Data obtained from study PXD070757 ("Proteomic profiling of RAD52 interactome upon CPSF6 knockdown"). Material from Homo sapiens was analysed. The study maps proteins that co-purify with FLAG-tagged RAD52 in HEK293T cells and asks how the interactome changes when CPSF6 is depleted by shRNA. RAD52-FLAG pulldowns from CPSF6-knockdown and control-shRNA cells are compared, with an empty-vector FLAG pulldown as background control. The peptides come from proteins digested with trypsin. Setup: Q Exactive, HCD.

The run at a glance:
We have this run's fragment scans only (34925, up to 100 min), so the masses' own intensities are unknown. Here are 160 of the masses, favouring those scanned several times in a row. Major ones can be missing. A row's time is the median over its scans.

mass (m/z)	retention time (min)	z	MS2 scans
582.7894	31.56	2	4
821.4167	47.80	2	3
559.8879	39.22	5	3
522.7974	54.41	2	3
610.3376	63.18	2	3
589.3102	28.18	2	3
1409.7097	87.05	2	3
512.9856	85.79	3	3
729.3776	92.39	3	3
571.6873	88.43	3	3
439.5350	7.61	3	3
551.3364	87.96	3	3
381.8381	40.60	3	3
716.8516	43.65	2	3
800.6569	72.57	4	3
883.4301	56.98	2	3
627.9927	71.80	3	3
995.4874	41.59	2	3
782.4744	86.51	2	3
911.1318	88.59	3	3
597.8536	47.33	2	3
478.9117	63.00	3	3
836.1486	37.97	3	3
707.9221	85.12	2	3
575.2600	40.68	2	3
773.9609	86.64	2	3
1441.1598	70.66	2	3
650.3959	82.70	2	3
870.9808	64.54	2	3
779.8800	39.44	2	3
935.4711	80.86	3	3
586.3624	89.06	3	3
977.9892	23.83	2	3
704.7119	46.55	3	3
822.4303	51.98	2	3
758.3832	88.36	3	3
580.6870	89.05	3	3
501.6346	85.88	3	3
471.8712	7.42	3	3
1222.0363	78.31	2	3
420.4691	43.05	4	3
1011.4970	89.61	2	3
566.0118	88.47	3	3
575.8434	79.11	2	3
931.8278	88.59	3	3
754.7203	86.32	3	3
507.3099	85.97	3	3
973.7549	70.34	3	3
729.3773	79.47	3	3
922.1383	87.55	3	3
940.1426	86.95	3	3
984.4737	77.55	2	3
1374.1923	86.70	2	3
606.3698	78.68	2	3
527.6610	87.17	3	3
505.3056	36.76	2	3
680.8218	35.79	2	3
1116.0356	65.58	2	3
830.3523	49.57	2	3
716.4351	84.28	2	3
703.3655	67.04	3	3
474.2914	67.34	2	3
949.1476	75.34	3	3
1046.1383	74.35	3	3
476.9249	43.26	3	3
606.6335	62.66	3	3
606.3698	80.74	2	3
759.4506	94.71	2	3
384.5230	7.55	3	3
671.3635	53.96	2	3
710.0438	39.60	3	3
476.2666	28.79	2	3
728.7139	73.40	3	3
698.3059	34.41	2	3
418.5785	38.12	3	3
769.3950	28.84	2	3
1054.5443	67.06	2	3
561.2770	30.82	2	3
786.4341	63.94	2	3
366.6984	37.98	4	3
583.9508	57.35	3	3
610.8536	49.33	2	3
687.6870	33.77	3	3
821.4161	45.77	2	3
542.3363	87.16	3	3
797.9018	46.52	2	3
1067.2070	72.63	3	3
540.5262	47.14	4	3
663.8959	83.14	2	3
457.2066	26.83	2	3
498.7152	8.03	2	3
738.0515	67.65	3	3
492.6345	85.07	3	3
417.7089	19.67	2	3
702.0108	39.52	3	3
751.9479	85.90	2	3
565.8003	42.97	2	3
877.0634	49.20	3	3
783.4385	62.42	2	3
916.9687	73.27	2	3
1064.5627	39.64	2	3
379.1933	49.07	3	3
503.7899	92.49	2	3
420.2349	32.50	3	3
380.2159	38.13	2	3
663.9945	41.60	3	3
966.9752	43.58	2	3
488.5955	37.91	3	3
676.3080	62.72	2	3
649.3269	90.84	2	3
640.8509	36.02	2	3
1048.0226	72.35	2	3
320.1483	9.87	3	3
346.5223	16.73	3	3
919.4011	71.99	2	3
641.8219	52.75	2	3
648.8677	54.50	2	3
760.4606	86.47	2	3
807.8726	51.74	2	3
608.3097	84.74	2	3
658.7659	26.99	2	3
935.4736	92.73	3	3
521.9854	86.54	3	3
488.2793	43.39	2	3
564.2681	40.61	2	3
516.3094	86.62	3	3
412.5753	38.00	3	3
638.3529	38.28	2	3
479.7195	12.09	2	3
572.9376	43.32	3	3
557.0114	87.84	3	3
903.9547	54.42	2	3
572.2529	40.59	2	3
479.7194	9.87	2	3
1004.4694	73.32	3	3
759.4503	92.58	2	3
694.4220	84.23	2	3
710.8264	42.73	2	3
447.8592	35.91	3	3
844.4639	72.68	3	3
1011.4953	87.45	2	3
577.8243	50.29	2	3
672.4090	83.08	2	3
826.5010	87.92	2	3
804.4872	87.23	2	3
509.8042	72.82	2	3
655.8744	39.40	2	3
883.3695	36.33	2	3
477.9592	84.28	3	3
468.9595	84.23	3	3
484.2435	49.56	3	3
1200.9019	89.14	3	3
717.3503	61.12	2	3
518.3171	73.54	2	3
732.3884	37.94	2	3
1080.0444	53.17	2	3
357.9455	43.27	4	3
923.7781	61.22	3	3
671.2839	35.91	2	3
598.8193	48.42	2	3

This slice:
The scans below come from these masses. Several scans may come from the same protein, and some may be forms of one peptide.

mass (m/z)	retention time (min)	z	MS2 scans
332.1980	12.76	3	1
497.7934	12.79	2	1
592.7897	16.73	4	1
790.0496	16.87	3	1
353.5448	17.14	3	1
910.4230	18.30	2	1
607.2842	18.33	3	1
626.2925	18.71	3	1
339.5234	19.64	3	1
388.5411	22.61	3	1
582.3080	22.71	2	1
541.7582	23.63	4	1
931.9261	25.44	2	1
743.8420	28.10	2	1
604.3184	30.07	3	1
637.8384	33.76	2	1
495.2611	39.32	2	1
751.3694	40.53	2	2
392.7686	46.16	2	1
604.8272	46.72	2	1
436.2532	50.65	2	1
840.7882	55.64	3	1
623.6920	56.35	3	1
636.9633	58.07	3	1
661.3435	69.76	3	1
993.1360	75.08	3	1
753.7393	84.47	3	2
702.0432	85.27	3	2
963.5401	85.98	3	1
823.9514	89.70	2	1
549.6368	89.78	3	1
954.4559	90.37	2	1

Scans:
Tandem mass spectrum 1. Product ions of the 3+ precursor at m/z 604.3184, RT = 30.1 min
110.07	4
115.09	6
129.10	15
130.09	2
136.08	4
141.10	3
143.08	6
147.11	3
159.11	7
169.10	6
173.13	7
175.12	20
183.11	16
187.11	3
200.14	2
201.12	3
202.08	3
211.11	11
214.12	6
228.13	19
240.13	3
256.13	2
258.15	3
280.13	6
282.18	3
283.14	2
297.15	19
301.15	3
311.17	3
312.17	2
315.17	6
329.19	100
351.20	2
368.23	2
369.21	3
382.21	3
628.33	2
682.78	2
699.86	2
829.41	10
Interpretation: LNSVAAAANGLGAEKDPGR
Confidence: fairly confident
Source protein: Zinc finger protein 703 (ZNF703, Q9H7S9)
Fragment assignments: 175.12: y1 | 329.19: y3 | 829.41: y8 | 628.33: y13(2+) | 228.13: b2 | 315.17: b3 | 312.17: y3-NH3 | 211.11: b2-NH3 | 297.15: b3-H2O | 200.14: a2 | 115.09: int(AA-CO) | 143.08: int(AA) | 159.11: int(SV-CO) | 169.10: int(SV-H2O) | 187.11: int(SV) | 202.08: int(NS) | 214.12: int(AAA) | 240.13: int(EK-H2O) | 258.15: int(EK) | 283.14: int(NSV-H2O) | 301.15: int(NSV)

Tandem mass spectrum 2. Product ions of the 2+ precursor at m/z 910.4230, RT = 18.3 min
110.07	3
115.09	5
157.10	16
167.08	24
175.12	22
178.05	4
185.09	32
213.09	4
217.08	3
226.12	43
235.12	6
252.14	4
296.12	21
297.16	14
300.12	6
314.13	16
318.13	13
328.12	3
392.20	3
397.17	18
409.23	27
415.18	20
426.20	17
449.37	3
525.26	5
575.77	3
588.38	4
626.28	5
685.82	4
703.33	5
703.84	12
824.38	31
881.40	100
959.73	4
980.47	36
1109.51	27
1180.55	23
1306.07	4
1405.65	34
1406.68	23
Interpretation: PSETPQAEVGPTGC[Carbamidomethyl]PHR
Confidence: confident
Source protein: Cystathionine beta-synthase (CBS, P35520)
Fragment assignments: 175.12: y1 | 409.23: y3 | 626.28: y5 | 824.38: y7 | 881.40: y8 | 980.47: y9 | 1109.51: y10 | 1180.55: y11 | 1405.65: y13 | 703.33: y13(2+) | 185.09: b2 | 314.13: b3 | 415.18: b4 | 392.20: y3-NH3 | 167.08: b2-H2O | 296.12: b3-H2O | 397.17: b4-H2O | 157.10: a2 | 217.08: int(SE) | 226.12: int(PQ) | 235.12: int(PH) | 297.16: int(PQA) | 300.12: int(SET-H2O) | 318.13: int(SET) | 426.20: int(PQAE) | 110.07: imm. H

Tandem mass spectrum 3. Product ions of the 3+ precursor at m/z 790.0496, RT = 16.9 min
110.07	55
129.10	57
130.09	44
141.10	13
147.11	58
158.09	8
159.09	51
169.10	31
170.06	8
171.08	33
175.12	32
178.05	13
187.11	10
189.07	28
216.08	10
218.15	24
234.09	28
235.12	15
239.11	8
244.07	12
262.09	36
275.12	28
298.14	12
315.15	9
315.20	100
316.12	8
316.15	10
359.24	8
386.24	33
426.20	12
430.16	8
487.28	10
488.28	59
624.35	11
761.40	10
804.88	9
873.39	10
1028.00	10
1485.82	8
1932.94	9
Interpretation: C[Carbamidomethyl]TWQLGRPASESPHHHTAPAK
Confidence: fairly confident
Source protein: Cystathionine beta-synthase (CBS, P35520)
Fragment assignments: 147.11: y1 | 218.15: y2 | 315.20: y3 | 386.24: y4 | 487.28: y5 | 624.35: y6 | 761.40: y7 | 262.09: b2 | 129.10: y1-H2O | 130.09: y1-NH3 | 244.07: b2-H2O | 430.16: b3-H2O | 234.09: a2 | 141.10: int(PA-CO) | 169.10: int(PA) | 235.12: int(PH) | 239.11: int(HT) | 275.12: int(HH) | 315.15: int(WQ) | 110.07: imm. H | 159.09: imm. W

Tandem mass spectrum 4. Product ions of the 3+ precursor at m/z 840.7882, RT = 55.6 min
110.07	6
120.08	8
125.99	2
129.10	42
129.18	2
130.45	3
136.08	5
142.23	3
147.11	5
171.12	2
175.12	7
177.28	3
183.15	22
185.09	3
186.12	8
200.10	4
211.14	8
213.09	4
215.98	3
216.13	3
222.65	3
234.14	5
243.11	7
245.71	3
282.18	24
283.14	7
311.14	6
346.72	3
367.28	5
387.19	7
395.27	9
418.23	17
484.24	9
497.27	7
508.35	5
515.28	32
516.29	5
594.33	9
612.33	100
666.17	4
Interpretation: KSPLALLAQTC[Carbamidomethyl]SQIGKPDPPPSSK
Confidence: fairly confident
Source protein: Zinc finger protein 703 (ZNF703, Q9H7S9)
Fragment assignments: 147.11: y1 | 234.14: y2 | 418.23: y4 | 515.28: y5 | 612.33: y6 | 216.13: b2 | 129.10: y1-H2O | 497.27: y5-H2O | 594.33: y6-H2O | 183.15: int(PL-CO) | 185.09: int(SP) | 186.12: int(GK) | 200.10: int(AQ) | 211.14: int(PL) | 213.09: int(PD) | 282.18: int(PLA) | 395.27: int(PLAL)

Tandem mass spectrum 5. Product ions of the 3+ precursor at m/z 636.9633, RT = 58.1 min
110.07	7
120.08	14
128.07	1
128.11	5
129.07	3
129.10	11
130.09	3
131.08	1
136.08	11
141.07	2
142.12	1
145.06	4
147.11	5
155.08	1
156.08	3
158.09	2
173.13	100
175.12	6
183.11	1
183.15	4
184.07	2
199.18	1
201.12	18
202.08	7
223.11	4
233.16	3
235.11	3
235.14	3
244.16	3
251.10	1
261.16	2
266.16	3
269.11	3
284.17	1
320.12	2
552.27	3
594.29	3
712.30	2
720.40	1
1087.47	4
Interpretation: SLSGGASYVDFLC[Carbamidomethyl]HMHK
Confidence: fairly confident
Source protein: Protein transport protein Sec24C (SEC24C, P53992)
Fragment assignments: 147.11: y1 | 284.17: y2 | 552.27: y4 | 712.30: y5 | 1087.47: y8 | 201.12: b2 | 129.10: y1-H2O | 130.09: y1-NH3 | 266.16: y2-H2O | 183.11: b2-H2O | 173.13: a2 | 129.07: int(GA) | 145.06: int(SG) | 184.07: int(SGG-H2O) | 202.08: int(SGG) | 223.11: int(SY-CO) | 233.16: int(FL-CO) | 251.10: int(SY) | 261.16: int(FL) | 269.11: int(HM) | 110.07: imm. H | 120.08: imm. F | 136.08: imm. Y

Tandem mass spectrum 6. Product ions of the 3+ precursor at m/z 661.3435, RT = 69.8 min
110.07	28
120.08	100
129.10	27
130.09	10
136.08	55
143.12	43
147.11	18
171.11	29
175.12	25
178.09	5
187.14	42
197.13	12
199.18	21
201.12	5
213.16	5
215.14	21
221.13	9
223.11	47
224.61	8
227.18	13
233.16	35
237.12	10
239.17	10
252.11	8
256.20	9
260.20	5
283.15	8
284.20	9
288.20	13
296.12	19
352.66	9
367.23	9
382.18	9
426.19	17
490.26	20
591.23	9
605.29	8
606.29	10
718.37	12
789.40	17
Interpretation: FIHNSHDLTYFAYLIK
Confidence: fairly confident
Source protein: TBC1 domain family member 4 (TBC1D4, O60343)
Fragment assignments: 147.11: y1 | 260.20: y2 | 187.14: y3(2+) | 426.19: b7(2+) | 129.10: y1-H2O | 130.09: y1-NH3 | 606.29: b10-NH3(2+) | 233.16: a2 | 197.13: int(LT-H2O) | 199.18: int(LI-CO) | 215.14: int(LT) | 227.18: int(LI) | 252.11: int(HN) | 382.18: int(YFA) | 110.07: imm. H | 120.08: imm. F | 136.08: imm. Y

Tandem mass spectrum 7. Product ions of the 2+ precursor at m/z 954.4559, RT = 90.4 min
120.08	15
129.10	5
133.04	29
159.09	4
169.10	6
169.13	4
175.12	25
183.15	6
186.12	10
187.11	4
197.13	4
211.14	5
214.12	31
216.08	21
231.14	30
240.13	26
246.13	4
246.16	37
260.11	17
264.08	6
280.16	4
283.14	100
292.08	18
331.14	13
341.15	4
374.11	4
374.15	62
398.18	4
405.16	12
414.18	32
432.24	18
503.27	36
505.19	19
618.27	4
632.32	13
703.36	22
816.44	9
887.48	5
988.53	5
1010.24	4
Interpretation: [Carbamyl]-AVC[Carbamidomethyl]MLSNTTAIAEAWAR
Confidence: fairly confident
Source protein: Tubulin alpha-1B chain (TUBA1B, P68363) (or a close relative)
Fragment assignments: 175.12: y1 | 246.16: y2 | 432.24: y3 | 503.27: y4 | 632.32: y5 | 703.36: y6 | 816.44: y7 | 887.48: y8 | 988.53: y9 | 214.12: b2 | 374.15: b3 | 505.19: b4 | 618.27: b5 | 186.12: a2 | 260.11: int(VC[Carbamidomethyl]) | 264.08: int(C[Carbamidomethyl]M-CO) | 292.08: int(C[Carbamidomethyl]M) | 133.04: imm. C(cam) | 159.09: imm. W

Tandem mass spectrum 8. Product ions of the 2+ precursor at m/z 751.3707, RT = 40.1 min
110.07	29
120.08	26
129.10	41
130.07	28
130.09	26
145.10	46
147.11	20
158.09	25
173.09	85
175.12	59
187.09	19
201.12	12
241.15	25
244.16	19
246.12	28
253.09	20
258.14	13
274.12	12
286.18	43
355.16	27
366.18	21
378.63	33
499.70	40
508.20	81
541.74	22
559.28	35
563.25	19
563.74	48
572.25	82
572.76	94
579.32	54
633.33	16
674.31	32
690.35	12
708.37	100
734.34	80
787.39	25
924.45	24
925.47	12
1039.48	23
Interpretation: not identified

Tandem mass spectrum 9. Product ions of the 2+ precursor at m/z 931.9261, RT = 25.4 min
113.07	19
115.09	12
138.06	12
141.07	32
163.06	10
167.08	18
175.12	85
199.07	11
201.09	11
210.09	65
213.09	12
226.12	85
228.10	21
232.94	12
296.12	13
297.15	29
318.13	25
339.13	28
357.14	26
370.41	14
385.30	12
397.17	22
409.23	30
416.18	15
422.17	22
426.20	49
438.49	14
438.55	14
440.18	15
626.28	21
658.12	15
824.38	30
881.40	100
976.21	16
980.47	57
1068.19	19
Relative to scan 2, this peptide measures about 43.01 Da heavier. The peaks in common include scan 2's y1, y3, y5, y7, y8 and y9. Shifted by that mass: that scan's b2 to 228.10, b3 to 357.14.
Interpretation: [Carbamyl]-PSETPQAEVGPTGC[Carbamidomethyl]PHR
Confidence: fairly confident
Source protein: Cystathionine beta-synthase (CBS, P35520)
Fragment assignments: 175.12: y1 | 409.23: y3 | 626.28: y5 | 824.38: y7 | 881.40: y8 | 980.47: y9 | 141.07: b1 | 228.10: b2 | 357.14: b3 | 210.09: b2-H2O | 339.13: b3-H2O | 440.18: b4-H2O | 113.07: a1 | 201.09: int(AE) | 226.12: int(PQ) | 297.15: int(PQA) | 318.13: int(SET) | 426.20: int(PQAE)

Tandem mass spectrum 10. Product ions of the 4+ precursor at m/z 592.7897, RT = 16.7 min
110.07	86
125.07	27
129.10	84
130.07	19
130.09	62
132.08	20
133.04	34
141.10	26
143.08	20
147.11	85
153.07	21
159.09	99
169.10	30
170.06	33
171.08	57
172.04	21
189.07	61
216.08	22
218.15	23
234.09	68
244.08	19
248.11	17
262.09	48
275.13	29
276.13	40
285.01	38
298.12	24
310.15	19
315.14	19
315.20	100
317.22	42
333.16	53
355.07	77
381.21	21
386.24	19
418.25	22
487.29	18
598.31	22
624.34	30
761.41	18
The same neutral mass as scan 3, at another charge and at about the same time. The peaks in common include scan 3's b2, y1, y2, y3, y4, y5, y6 and y7.
Interpretation: C[Carbamidomethyl]TWQLGRPASESPHHHTAPAK
Confidence: fairly confident
Source protein: Cystathionine beta-synthase (CBS, P35520)
Fragment assignments: 147.11: y1 | 218.15: y2 | 315.20: y3 | 386.24: y4 | 487.29: y5 | 624.34: y6 | 761.41: y7 | 381.21: y7(2+) | 598.31: y17(3+) | 262.09: b2 | 129.10: y1-H2O | 130.09: y1-NH3 | 244.08: b2-H2O | 133.04: a1 | 234.09: a2 | 141.10: int(PA-CO) | 169.10: int(PA) | 275.13: int(HH) | 310.15: int(HTA) | 315.14: int(WQ) | 110.07: imm. H | 159.09: imm. W

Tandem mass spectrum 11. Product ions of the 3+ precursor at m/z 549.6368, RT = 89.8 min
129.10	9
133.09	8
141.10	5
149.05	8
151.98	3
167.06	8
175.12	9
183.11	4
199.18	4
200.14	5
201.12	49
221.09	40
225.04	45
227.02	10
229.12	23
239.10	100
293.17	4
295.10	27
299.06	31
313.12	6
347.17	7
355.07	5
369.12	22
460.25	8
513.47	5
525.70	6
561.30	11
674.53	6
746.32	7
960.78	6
Interpretation: DLVSSLTSGLLTIGDR
Confidence: fairly confident
Source protein: ATP-citrate synthase (ACLY, P53396)
Fragment assignments: 175.12: y1 | 347.17: y3 | 460.25: y4 | 561.30: y5 | 229.12: b2 | 201.12: a2

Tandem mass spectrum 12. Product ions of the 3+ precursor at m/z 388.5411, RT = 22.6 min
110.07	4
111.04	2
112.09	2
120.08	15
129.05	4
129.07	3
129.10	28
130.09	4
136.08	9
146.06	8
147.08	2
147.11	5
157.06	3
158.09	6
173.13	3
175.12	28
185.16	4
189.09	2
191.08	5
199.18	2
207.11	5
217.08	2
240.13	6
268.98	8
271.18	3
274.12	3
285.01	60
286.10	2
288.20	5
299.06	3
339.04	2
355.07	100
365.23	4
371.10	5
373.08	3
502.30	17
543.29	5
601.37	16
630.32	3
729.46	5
Interpretation: MSSEKVDVLR
Confidence: confident
Source protein: Cystathionine beta-synthase (CBS, P35520)
Fragment assignments: 175.12: y1 | 288.20: y2 | 502.30: y4 | 601.37: y5 | 729.46: y6 | 365.23: y6(2+) | 158.09: y1-NH3 | 271.18: y2-NH3 | 191.08: a2 | 112.09: imm. R-NH3

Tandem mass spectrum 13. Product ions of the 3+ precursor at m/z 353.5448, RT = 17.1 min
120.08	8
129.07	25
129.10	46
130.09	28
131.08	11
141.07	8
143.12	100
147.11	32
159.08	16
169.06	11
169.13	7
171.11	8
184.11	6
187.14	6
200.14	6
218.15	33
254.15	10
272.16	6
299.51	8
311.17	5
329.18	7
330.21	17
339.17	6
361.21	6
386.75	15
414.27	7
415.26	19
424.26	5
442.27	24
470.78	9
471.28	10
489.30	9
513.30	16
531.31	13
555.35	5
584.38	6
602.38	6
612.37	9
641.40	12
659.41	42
Interpretation: QTLVTVAAAGK
Confidence: tentative
Could also be: QKITDIVNK (doubtful)
The evidence is split between these peptides.
Source protein: Transcriptional repressor protein YY1 (YY1, P25490), if the peptide is right
Fragment assignments (first sequence): 147.11: y1 | 415.26: y9(2+) | 442.27: b4 | 129.10: y1-H2O | 130.09: y1-NH3 | 329.18: y4-NH3 | 424.26: b4-H2O | 414.27: a4

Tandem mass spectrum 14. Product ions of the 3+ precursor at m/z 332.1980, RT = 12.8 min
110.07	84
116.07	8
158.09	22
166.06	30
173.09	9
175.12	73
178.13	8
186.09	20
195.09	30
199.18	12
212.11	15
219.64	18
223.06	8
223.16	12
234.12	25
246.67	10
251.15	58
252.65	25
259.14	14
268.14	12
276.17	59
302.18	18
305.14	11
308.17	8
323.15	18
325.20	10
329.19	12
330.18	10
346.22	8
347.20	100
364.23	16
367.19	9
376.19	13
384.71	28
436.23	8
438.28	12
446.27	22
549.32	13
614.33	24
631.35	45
Interpretation: LLHLSAGQR
Confidence: fairly confident
Source protein: Tumor necrosis factor ligand superfamily member 9 (TNFSF9, P41273)
Fragment assignments: 175.12: y1 | 631.35: y6 | 384.71: y7(2+) | 364.23: b3 | 158.09: y1-NH3 | 614.33: y6-NH3 | 376.19: y7-NH3(2+) | 346.22: b3-H2O | 199.18: a2 | 110.07: imm. H

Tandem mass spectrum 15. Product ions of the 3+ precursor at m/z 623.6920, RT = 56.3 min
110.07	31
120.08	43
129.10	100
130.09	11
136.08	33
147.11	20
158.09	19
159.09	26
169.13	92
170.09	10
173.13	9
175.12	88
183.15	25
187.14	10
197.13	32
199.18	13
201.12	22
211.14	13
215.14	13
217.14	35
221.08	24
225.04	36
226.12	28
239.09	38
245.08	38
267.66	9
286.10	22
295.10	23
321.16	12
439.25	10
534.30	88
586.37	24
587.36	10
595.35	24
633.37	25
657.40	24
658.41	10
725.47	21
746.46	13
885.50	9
Interpretation: KNANKPLLDEIVPVYR
Confidence: fairly confident
Source protein: Golgi resident protein GCP60 (ACBD3, Q9H3P7)
Fragment assignments: 175.12: y1 | 534.30: y4 | 267.66: y4(2+) | 633.37: y5 | 746.46: y6 | 158.09: y1-NH3 | 321.16: y2-NH3 | 226.12: b2-NH3 | 136.08: imm. Y

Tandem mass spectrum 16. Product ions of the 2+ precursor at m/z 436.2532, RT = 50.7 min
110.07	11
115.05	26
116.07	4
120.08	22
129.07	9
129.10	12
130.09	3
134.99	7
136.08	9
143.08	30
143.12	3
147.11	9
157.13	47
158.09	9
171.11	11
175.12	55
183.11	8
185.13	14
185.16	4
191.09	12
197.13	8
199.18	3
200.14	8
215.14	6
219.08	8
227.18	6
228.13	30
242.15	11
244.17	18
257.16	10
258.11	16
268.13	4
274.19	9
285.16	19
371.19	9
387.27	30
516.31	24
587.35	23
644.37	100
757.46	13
Interpretation: [Carbamyl]-ALGAEIVR
Confidence: fairly confident
Source protein: Cystathionine beta-synthase (CBS, P35520)
Fragment assignments: 175.12: y1 | 274.19: y2 | 387.27: y3 | 516.31: y4 | 587.35: y5 | 644.37: y6 | 757.46: y7 | 115.05: b1 | 228.13: b2 | 285.16: b3 | 158.09: y1-NH3 | 200.14: a2 | 257.16: a3 | 129.07: int(GA) | 143.12: int(LG-CO) | 171.11: int(LG) | 242.15: int(LGA) | 258.11: int(GAE) | 371.19: int(LGAE)

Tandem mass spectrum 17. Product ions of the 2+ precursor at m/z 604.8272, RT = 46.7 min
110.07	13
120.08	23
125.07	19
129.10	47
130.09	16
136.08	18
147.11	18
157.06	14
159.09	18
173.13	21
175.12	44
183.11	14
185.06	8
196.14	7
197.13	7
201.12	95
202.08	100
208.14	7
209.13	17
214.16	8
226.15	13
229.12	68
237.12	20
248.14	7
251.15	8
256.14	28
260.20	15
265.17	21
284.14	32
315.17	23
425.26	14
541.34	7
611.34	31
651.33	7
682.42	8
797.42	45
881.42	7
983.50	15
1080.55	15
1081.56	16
Interpretation: KPWWWHLR
Confidence: confident
Source protein: Cystathionine beta-synthase (CBS, P35520)
Fragment assignments: 175.12: y1 | 425.26: y3 | 611.34: y4 | 797.42: y5 | 983.50: y6 | 1080.55: y7 | 226.15: b2 | 208.14: b2-H2O | 209.13: b2-NH3 | 110.07: imm. H | 159.09: imm. W | 1081.56: y7 M+1

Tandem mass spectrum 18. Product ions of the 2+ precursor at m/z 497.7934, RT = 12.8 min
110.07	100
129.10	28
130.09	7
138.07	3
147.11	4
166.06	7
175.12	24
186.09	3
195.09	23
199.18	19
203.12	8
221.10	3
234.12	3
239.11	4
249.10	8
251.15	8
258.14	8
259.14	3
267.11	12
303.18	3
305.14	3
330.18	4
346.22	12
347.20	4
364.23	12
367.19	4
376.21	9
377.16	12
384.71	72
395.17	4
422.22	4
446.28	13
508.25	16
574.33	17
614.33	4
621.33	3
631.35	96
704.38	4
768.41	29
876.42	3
Same neutral mass as scan 14, in a different charge state and at about the same time. Shared peaks include that scan's b3, y1, y6 and y7(2+).
Interpretation: LLHLSAGQR
Confidence: fairly confident
Source protein: Tumor necrosis factor ligand superfamily member 9 (TNFSF9, P41273)
Fragment assignments: 175.12: y1 | 303.18: y2 | 631.35: y6 | 768.41: y7 | 384.71: y7(2+) | 364.23: b3 | 614.33: y6-NH3 | 346.22: b3-H2O | 199.18: a2 | 186.09: int(GQ) | 251.15: int(LH) | 110.07: imm. H

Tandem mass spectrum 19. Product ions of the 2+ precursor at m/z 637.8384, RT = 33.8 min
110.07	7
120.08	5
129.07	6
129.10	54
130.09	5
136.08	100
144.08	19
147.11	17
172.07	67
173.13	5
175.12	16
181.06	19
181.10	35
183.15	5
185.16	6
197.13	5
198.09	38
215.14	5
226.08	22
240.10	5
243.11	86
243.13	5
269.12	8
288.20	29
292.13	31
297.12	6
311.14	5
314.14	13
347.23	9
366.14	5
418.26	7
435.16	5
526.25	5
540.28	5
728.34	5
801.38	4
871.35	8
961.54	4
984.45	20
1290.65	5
Interpretation: [Carbamyl]-QAASSLQQASLK
Confidence: fairly confident
Source protein: Stress-70 protein, mitochondrial (HSPA9, P38646)
Fragment assignments: 147.11: y1 | 347.23: y3 | 418.26: y4 | 961.54: y9 | 172.07: b1 | 243.11: b2 | 314.14: b3 | 129.10: y1-H2O | 130.09: y1-NH3 | 226.08: b2-NH3 | 297.12: b3-NH3 | 144.08: a1

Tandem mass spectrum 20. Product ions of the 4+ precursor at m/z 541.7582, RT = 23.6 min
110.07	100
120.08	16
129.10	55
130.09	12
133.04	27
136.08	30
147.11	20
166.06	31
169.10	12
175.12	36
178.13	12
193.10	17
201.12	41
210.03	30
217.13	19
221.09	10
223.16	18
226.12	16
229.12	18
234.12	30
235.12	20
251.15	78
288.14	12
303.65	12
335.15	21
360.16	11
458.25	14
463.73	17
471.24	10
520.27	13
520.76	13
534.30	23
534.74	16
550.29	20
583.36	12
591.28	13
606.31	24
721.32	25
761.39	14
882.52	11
Interpretation: IHTGDRPYVC[Carbamidomethyl]PFDGC[Carbamidomethyl]NKK
Confidence: fairly confident
Source protein: Transcriptional repressor protein YY1 (YY1, P25490)
Fragment assignments: 147.11: y1 | 606.31: y5 | 303.65: y5(2+) | 721.32: y6 | 251.15: b2 | 520.27: b9(2+) | 129.10: y1-H2O | 130.09: y1-NH3 | 591.28: b10-H2O(2+) | 223.16: a2 | 360.16: int(PFD) | 110.07: imm. H | 120.08: imm. F | 133.04: imm. C(cam) | 136.08: imm. Y

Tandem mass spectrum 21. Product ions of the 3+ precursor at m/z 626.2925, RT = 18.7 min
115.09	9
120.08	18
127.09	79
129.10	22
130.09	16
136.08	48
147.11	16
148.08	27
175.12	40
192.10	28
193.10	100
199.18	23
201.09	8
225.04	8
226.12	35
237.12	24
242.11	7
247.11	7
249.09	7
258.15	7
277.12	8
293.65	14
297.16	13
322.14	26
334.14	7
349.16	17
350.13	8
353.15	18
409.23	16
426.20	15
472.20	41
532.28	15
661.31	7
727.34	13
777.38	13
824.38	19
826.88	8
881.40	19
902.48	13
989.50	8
Interpretation: [Carbamidomethyl]-PSETPQAEVGPTGC[Carbamidomethyl]PHR
Confidence: doubtful
Source protein: Cystathionine beta-synthase (CBS, P35520), if the peptide is right
Fragment assignments: 175.12: y1 | 409.23: y3 | 824.38: y7 | 881.40: y8 | 242.11: b2 | 472.20: b4 | 353.15: b3-H2O | 127.09: a1 | 297.16: int(PQA) | 426.20: int(PQAE)

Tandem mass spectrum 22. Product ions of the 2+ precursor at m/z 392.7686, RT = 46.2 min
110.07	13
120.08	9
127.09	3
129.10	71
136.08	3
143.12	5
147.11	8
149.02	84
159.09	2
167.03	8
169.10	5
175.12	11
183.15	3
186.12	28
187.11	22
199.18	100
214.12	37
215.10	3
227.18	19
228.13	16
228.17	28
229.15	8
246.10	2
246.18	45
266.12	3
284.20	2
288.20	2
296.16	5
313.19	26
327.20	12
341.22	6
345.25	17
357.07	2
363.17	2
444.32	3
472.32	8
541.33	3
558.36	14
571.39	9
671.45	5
Interpretation: LLNVVKV
Confidence: confident
Source protein: Zinc finger protein 24 (ZNF24, P17028)
Fragment assignments: 246.18: y2 | 345.25: y3 | 444.32: y4 | 558.36: y5 | 671.45: y6 | 227.18: b2 | 341.22: b3 | 228.17: y2-H2O | 229.15: y2-NH3 | 541.33: y5-NH3 | 199.18: a2 | 313.19: int(NVV) | 327.20: int(LNV)

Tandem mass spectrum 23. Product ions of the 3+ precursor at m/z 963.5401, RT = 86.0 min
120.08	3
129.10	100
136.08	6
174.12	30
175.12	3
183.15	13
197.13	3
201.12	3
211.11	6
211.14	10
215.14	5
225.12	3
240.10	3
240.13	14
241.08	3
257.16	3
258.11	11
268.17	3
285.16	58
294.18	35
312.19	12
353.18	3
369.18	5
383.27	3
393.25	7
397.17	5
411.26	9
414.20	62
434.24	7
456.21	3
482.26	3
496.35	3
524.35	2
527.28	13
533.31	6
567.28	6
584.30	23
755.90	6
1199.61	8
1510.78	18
Interpretation: [Carbamidomethyl]-VQELGLSAPLTVLPTITC[Carbamidomethyl]GHTIEILR
Confidence: tentative
Source protein: Cystathionine beta-synthase (CBS, P35520), if the peptide is right
Fragment assignments: 175.12: y1 | 1199.61: y10 | 1510.78: y13 | 755.90: y13(2+) | 285.16: b2 | 414.20: b3 | 527.28: b4 | 584.30: b5 | 397.17: b3-NH3 | 567.28: b5-NH3 | 129.10: a1 | 257.16: a2 | 183.15: int(PL-CO) | 197.13: int(LT-H2O) | 201.12: int(LS) | 211.14: int(PL) | 215.14: int(LT) | 240.10: int(QE-H2O) | 258.11: int(QE) | 294.18: int(PLT-H2O) | 312.19: int(PLT) | 411.26: int(PLTV) | 524.35: int(PLTVL)

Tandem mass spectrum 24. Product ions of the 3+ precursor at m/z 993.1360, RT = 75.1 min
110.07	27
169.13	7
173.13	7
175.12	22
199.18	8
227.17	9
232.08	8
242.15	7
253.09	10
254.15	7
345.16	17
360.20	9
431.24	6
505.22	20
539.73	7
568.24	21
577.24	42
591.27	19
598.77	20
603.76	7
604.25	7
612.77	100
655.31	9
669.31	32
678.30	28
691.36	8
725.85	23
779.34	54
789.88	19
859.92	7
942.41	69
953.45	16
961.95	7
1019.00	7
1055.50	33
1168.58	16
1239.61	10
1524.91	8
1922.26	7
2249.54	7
Interpretation: HDDRLNEESGALLQC[Carbamidomethyl]ALLYTSC[Carbamidomethyl]AGQR
Confidence: confident
Source protein: Protein transport protein Sec24C (SEC24C, P53992)
Fragment assignments: 175.12: y1 | 360.20: y3 | 431.24: y4 | 591.27: y5 | 678.30: y6 | 779.34: y7 | 942.41: y8 | 1055.50: y9 | 1168.58: y10 | 1239.61: y11 | 253.09: b2 | 505.22: b8(2+) | 577.24: b10(2+) | 612.77: b11(2+) | 669.31: b12(2+) | 725.85: b13(2+) | 789.88: b14(2+) | 961.95: b17(2+) | 539.73: b9-H2O(2+) | 568.24: b10-H2O(2+) | 603.76: b11-H2O(2+) | 604.25: b11-NH3(2+) | 953.45: b17-NH3(2+) | 199.18: int(LL-CO) | 227.17: int(LL) | 232.08: int(C[Carbamidomethyl]A) | 242.15: int(LQ) | 345.16: int(C[Carbamidomethyl]AL) | 110.07: imm. H

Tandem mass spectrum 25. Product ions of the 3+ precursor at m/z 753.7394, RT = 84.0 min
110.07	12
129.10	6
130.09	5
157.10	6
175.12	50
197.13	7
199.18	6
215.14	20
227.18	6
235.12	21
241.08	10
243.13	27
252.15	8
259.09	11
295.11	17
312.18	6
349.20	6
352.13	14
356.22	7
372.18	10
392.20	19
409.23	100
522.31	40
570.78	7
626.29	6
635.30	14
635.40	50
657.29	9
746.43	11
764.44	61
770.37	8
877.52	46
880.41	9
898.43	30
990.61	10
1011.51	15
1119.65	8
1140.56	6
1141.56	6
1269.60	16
Interpretation: VVIESDLYTHQPLELLPHR
Confidence: fairly confident
Source protein: Vexin (VXN, Q8TAG6)
Fragment assignments: 175.12: y1 | 312.18: y2 | 409.23: y3 | 522.31: y4 | 635.40: y5 | 764.44: y6 | 877.52: y7 | 392.20: y3-NH3 | 746.43: y6-H2O | 199.18: int(LL-CO) | 215.14: int(IE-CO) | 227.18: int(LL) | 235.12: int(PH) | 243.13: int(IE) | 356.22: int(LEL) | 110.07: imm. H

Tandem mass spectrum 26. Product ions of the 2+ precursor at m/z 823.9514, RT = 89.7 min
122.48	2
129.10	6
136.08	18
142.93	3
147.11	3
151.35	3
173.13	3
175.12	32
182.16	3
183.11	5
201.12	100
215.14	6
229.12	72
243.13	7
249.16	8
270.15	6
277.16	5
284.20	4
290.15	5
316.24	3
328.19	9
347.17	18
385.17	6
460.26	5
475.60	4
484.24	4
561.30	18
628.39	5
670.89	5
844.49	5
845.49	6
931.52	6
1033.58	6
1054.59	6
Same neutral mass as scan 11, at another charge and at about the same time. The peaks in common include scan 11's b2, y1, y3, y4 and y5.
Interpretation: DLVSSLTSGLLTIGDR
Confidence: confident
Source protein: ATP-citrate synthase (ACLY, P53396)
Fragment assignments: 175.12: y1 | 290.15: y2 | 347.17: y3 | 460.26: y4 | 561.30: y5 | 844.49: y8 | 931.52: y9 | 229.12: b2 | 328.19: b3 | 484.24: b5-H2O | 201.12: a2 | 215.14: int(LT) | 284.20: int(GLL) | 845.49: y8 M+1

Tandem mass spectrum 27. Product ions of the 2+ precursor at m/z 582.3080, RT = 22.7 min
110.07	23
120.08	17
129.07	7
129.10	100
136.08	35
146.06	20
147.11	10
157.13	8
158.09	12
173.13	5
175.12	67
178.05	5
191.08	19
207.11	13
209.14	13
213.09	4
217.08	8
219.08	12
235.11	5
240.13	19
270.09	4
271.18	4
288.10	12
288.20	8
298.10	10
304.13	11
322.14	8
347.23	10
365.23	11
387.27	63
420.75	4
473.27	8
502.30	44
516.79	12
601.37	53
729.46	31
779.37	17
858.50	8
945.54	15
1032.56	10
Same neutral mass as scan 12, at another charge and at about the same time. The peaks in common include that scan's y1, y2, y4, y5, y6 and y6(2+).
Interpretation: MSSEKVDVLR
Confidence: confident
Source protein: Cystathionine beta-synthase (CBS, P35520)
Fragment assignments: 175.12: y1 | 288.20: y2 | 387.27: y3 | 502.30: y4 | 601.37: y5 | 729.46: y6 | 365.23: y6(2+) | 858.50: y7 | 473.27: y8(2+) | 1032.56: y9 | 516.79: y9(2+) | 219.08: b2 | 158.09: y1-NH3 | 271.18: y2-NH3 | 420.75: y7-H2O(2+) | 288.10: b3-H2O | 191.08: a2 | 217.08: int(SE)

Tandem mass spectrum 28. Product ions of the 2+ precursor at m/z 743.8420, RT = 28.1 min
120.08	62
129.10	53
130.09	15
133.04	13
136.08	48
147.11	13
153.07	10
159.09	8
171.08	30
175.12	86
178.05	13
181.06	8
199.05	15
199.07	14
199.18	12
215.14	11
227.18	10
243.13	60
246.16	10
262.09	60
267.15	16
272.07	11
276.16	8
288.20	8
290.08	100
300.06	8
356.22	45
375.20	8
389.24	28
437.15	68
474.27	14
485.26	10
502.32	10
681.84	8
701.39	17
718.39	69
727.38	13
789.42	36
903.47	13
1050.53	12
Interpretation: C[Carbamidomethyl]EFFNAGGSVKDR
Confidence: confident
Source protein: Cystathionine beta-synthase (CBS, P35520)
Fragment assignments: 175.12: y1 | 718.39: y7 | 789.42: y8 | 903.47: y9 | 1050.53: y10 | 290.08: b2 | 437.15: b3 | 272.07: b2-H2O | 133.04: a1 | 262.09: a2 | 120.08: imm. F

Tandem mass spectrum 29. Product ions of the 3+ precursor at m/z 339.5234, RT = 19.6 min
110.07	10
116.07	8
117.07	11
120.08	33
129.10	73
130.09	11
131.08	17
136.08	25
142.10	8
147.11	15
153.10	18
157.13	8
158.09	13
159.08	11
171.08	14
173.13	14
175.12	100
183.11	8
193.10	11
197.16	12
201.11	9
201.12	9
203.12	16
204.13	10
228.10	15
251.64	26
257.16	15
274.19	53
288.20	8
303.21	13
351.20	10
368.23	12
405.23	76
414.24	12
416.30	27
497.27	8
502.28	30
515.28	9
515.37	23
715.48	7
Interpretation: KIGDTPMVR
Confidence: confident
Source protein: Cystathionine beta-synthase (CBS, P35520)
Fragment assignments: 175.12: y1 | 274.19: y2 | 405.23: y3 | 502.28: y4 | 251.64: y4(2+) | 414.24: b4 | 515.28: b5 | 158.09: y1-NH3 | 257.16: y2-NH3 | 497.27: b5-H2O

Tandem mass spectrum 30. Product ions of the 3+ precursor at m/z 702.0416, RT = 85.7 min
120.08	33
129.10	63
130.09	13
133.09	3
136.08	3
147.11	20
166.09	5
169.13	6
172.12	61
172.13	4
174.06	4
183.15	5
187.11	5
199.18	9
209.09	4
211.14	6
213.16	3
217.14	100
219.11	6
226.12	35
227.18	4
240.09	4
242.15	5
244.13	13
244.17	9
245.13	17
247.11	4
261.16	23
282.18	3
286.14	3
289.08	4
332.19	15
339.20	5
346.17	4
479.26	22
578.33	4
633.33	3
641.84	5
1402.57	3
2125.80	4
Interpretation: MLQEDELRDAVLLVFANK
Confidence: fairly confident
Source protein: ADP-ribosylation factor 5 (ARF5, P84085)
Fragment assignments: 147.11: y1 | 261.16: y2 | 332.19: y3 | 479.26: y4 | 578.33: y5 | 245.13: b2 | 129.10: y1-H2O | 130.09: y1-NH3 | 244.13: y2-NH3 | 217.14: a2 | 199.18: int(LL-CO) | 213.16: int(VL) | 219.11: int(FA) | 227.18: int(LL) | 242.15: int(LQ) | 286.14: int(DAV) | 120.08: imm. F

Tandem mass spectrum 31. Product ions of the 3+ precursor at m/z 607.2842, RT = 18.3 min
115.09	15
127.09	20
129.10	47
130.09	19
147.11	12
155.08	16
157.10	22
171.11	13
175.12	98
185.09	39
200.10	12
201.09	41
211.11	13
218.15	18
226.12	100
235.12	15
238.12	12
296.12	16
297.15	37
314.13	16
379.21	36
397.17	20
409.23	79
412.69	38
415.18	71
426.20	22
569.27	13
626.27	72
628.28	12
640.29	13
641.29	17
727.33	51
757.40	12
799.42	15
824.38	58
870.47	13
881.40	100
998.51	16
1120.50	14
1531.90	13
Same neutral mass as scan 2, in a different charge state and at about the same time. Recurring here: that scan's b2, b3, b4, y1, y3, y5, y7 and y8.
Interpretation: PSETPQAEVGPTGC[Carbamidomethyl]PHR
Confidence: confident
Source protein: Cystathionine beta-synthase (CBS, P35520)
Fragment assignments: 175.12: y1 | 409.23: y3 | 569.27: y4 | 626.27: y5 | 727.33: y6 | 824.38: y7 | 412.69: y7(2+) | 881.40: y8 | 185.09: b2 | 314.13: b3 | 415.18: b4 | 640.29: b6 | 296.12: b3-H2O | 397.17: b4-H2O | 157.10: a2 | 127.09: int(GP-CO) | 155.08: int(GP) | 200.10: int(QA) | 201.09: int(AE) | 226.12: int(PQ) | 235.12: int(PH) | 297.15: int(PQA) | 426.20: int(PQAE)

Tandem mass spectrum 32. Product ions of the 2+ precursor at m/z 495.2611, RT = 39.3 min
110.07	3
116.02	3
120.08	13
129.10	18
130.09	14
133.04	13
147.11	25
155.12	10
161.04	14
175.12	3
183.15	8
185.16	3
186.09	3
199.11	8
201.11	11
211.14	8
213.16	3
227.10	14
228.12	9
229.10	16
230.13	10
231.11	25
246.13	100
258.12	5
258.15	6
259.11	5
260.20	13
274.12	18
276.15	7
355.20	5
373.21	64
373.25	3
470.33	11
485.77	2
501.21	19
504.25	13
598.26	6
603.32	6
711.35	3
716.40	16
Interpretation: C[Carbamidomethyl]IIVMPEK
Confidence: confident
Source protein: Cystathionine beta-synthase (CBS, P35520)
Fragment assignments: 147.11: y1 | 276.15: y2 | 373.21: y3 | 504.25: y4 | 603.32: y5 | 716.40: y6 | 274.12: b2 | 129.10: y1-H2O | 130.09: y1-NH3 | 258.15: y2-H2O | 355.20: y3-H2O | 133.04: a1 | 246.13: a2 | 185.16: int(IV-CO) | 199.11: int(PE-CO) | 201.11: int(MP-CO) | 213.16: int(IV) | 227.10: int(PE) | 229.10: int(MP)

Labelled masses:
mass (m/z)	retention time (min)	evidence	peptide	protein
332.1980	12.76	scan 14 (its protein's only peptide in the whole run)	LLHLSAGQR	TNFSF9 (rests on one peptide)
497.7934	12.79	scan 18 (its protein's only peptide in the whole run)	LLHLSAGQR	TNFSF9 (rests on one peptide)
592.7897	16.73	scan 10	C[Carbamidomethyl]TWQLGRPASESPHHHTAPAK	CBS
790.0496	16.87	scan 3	C[Carbamidomethyl]TWQLGRPASESPHHHTAPAK	CBS
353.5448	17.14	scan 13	QTLVTVAAAGK (only a guess)	YY1, if the peptide is right
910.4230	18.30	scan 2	PSETPQAEVGPTGC[Carbamidomethyl]PHR	CBS
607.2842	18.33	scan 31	PSETPQAEVGPTGC[Carbamidomethyl]PHR	CBS
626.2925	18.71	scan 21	[Carbamidomethyl]-PSETPQAEVGPTGC[Carbamidomethyl]PHR (only a guess)	CBS, if the peptide is right
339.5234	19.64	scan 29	KIGDTPMVR	CBS
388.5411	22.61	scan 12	MSSEKVDVLR	CBS
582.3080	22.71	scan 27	MSSEKVDVLR	CBS
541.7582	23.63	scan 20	IHTGDRPYVC[Carbamidomethyl]PFDGC[Carbamidomethyl]NKK	YY1
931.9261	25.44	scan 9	[Carbamyl]-PSETPQAEVGPTGC[Carbamidomethyl]PHR	CBS
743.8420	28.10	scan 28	C[Carbamidomethyl]EFFNAGGSVKDR	CBS
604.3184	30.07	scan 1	LNSVAAAANGLGAEKDPGR	ZNF703
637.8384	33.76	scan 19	[Carbamyl]-QAASSLQQASLK	HSPA9
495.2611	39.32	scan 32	C[Carbamidomethyl]IIVMPEK	CBS
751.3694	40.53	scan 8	unknown	-
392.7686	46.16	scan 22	LLNVVKV	ZNF24
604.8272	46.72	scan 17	KPWWWHLR	CBS
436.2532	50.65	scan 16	[Carbamyl]-ALGAEIVR	CBS
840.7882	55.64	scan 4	KSPLALLAQTC[Carbamidomethyl]SQIGKPDPPPSSK	ZNF703
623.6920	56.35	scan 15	KNANKPLLDEIVPVYR	ACBD3
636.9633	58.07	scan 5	SLSGGASYVDFLC[Carbamidomethyl]HMHK	SEC24C
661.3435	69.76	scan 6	FIHNSHDLTYFAYLIK	TBC1D4
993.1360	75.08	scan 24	HDDRLNEESGALLQC[Carbamidomethyl]ALLYTSC[Carbamidomethyl]AGQR	SEC24C
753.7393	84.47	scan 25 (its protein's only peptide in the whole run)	VVIESDLYTHQPLELLPHR	VXN (rests on one peptide)
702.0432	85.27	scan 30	MLQEDELRDAVLLVFANK	ARF5
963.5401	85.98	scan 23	[Carbamidomethyl]-VQELGLSAPLTVLPTITC[Carbamidomethyl]GHTIEILR (only a guess)	CBS, if the peptide is right
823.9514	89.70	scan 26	DLVSSLTSGLLTIGDR	ACLY
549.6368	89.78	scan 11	DLVSSLTSGLLTIGDR	ACLY
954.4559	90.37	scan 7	[Carbamyl]-AVC[Carbamidomethyl]MLSNTTAIAEAWAR	TUBA1B (or a close relative)

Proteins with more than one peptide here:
- Scans 1 and 4: 2 peptides of Zinc finger protein 703 (ZNF703, Q9H7S9). These scans cover residues 86-128 of its 590 residues.
- Scans 2, 3, 9, 10, 12, 16, 17, 27, 28, 29, 31 and 32: 8 peptides of Cystathionine beta-synthase (CBS, P35520). These scans cover residues 2-18, 52-72, 83-91, 109-121, 165-190 and 406-413 of its 551 residues. Scans 21 and 23 may belong here too.
- Scans 5 and 24: 2 peptides of Protein transport protein Sec24C (SEC24C, P53992). These scans cover residues 795-820 and 1071-1087 of its 1094 residues.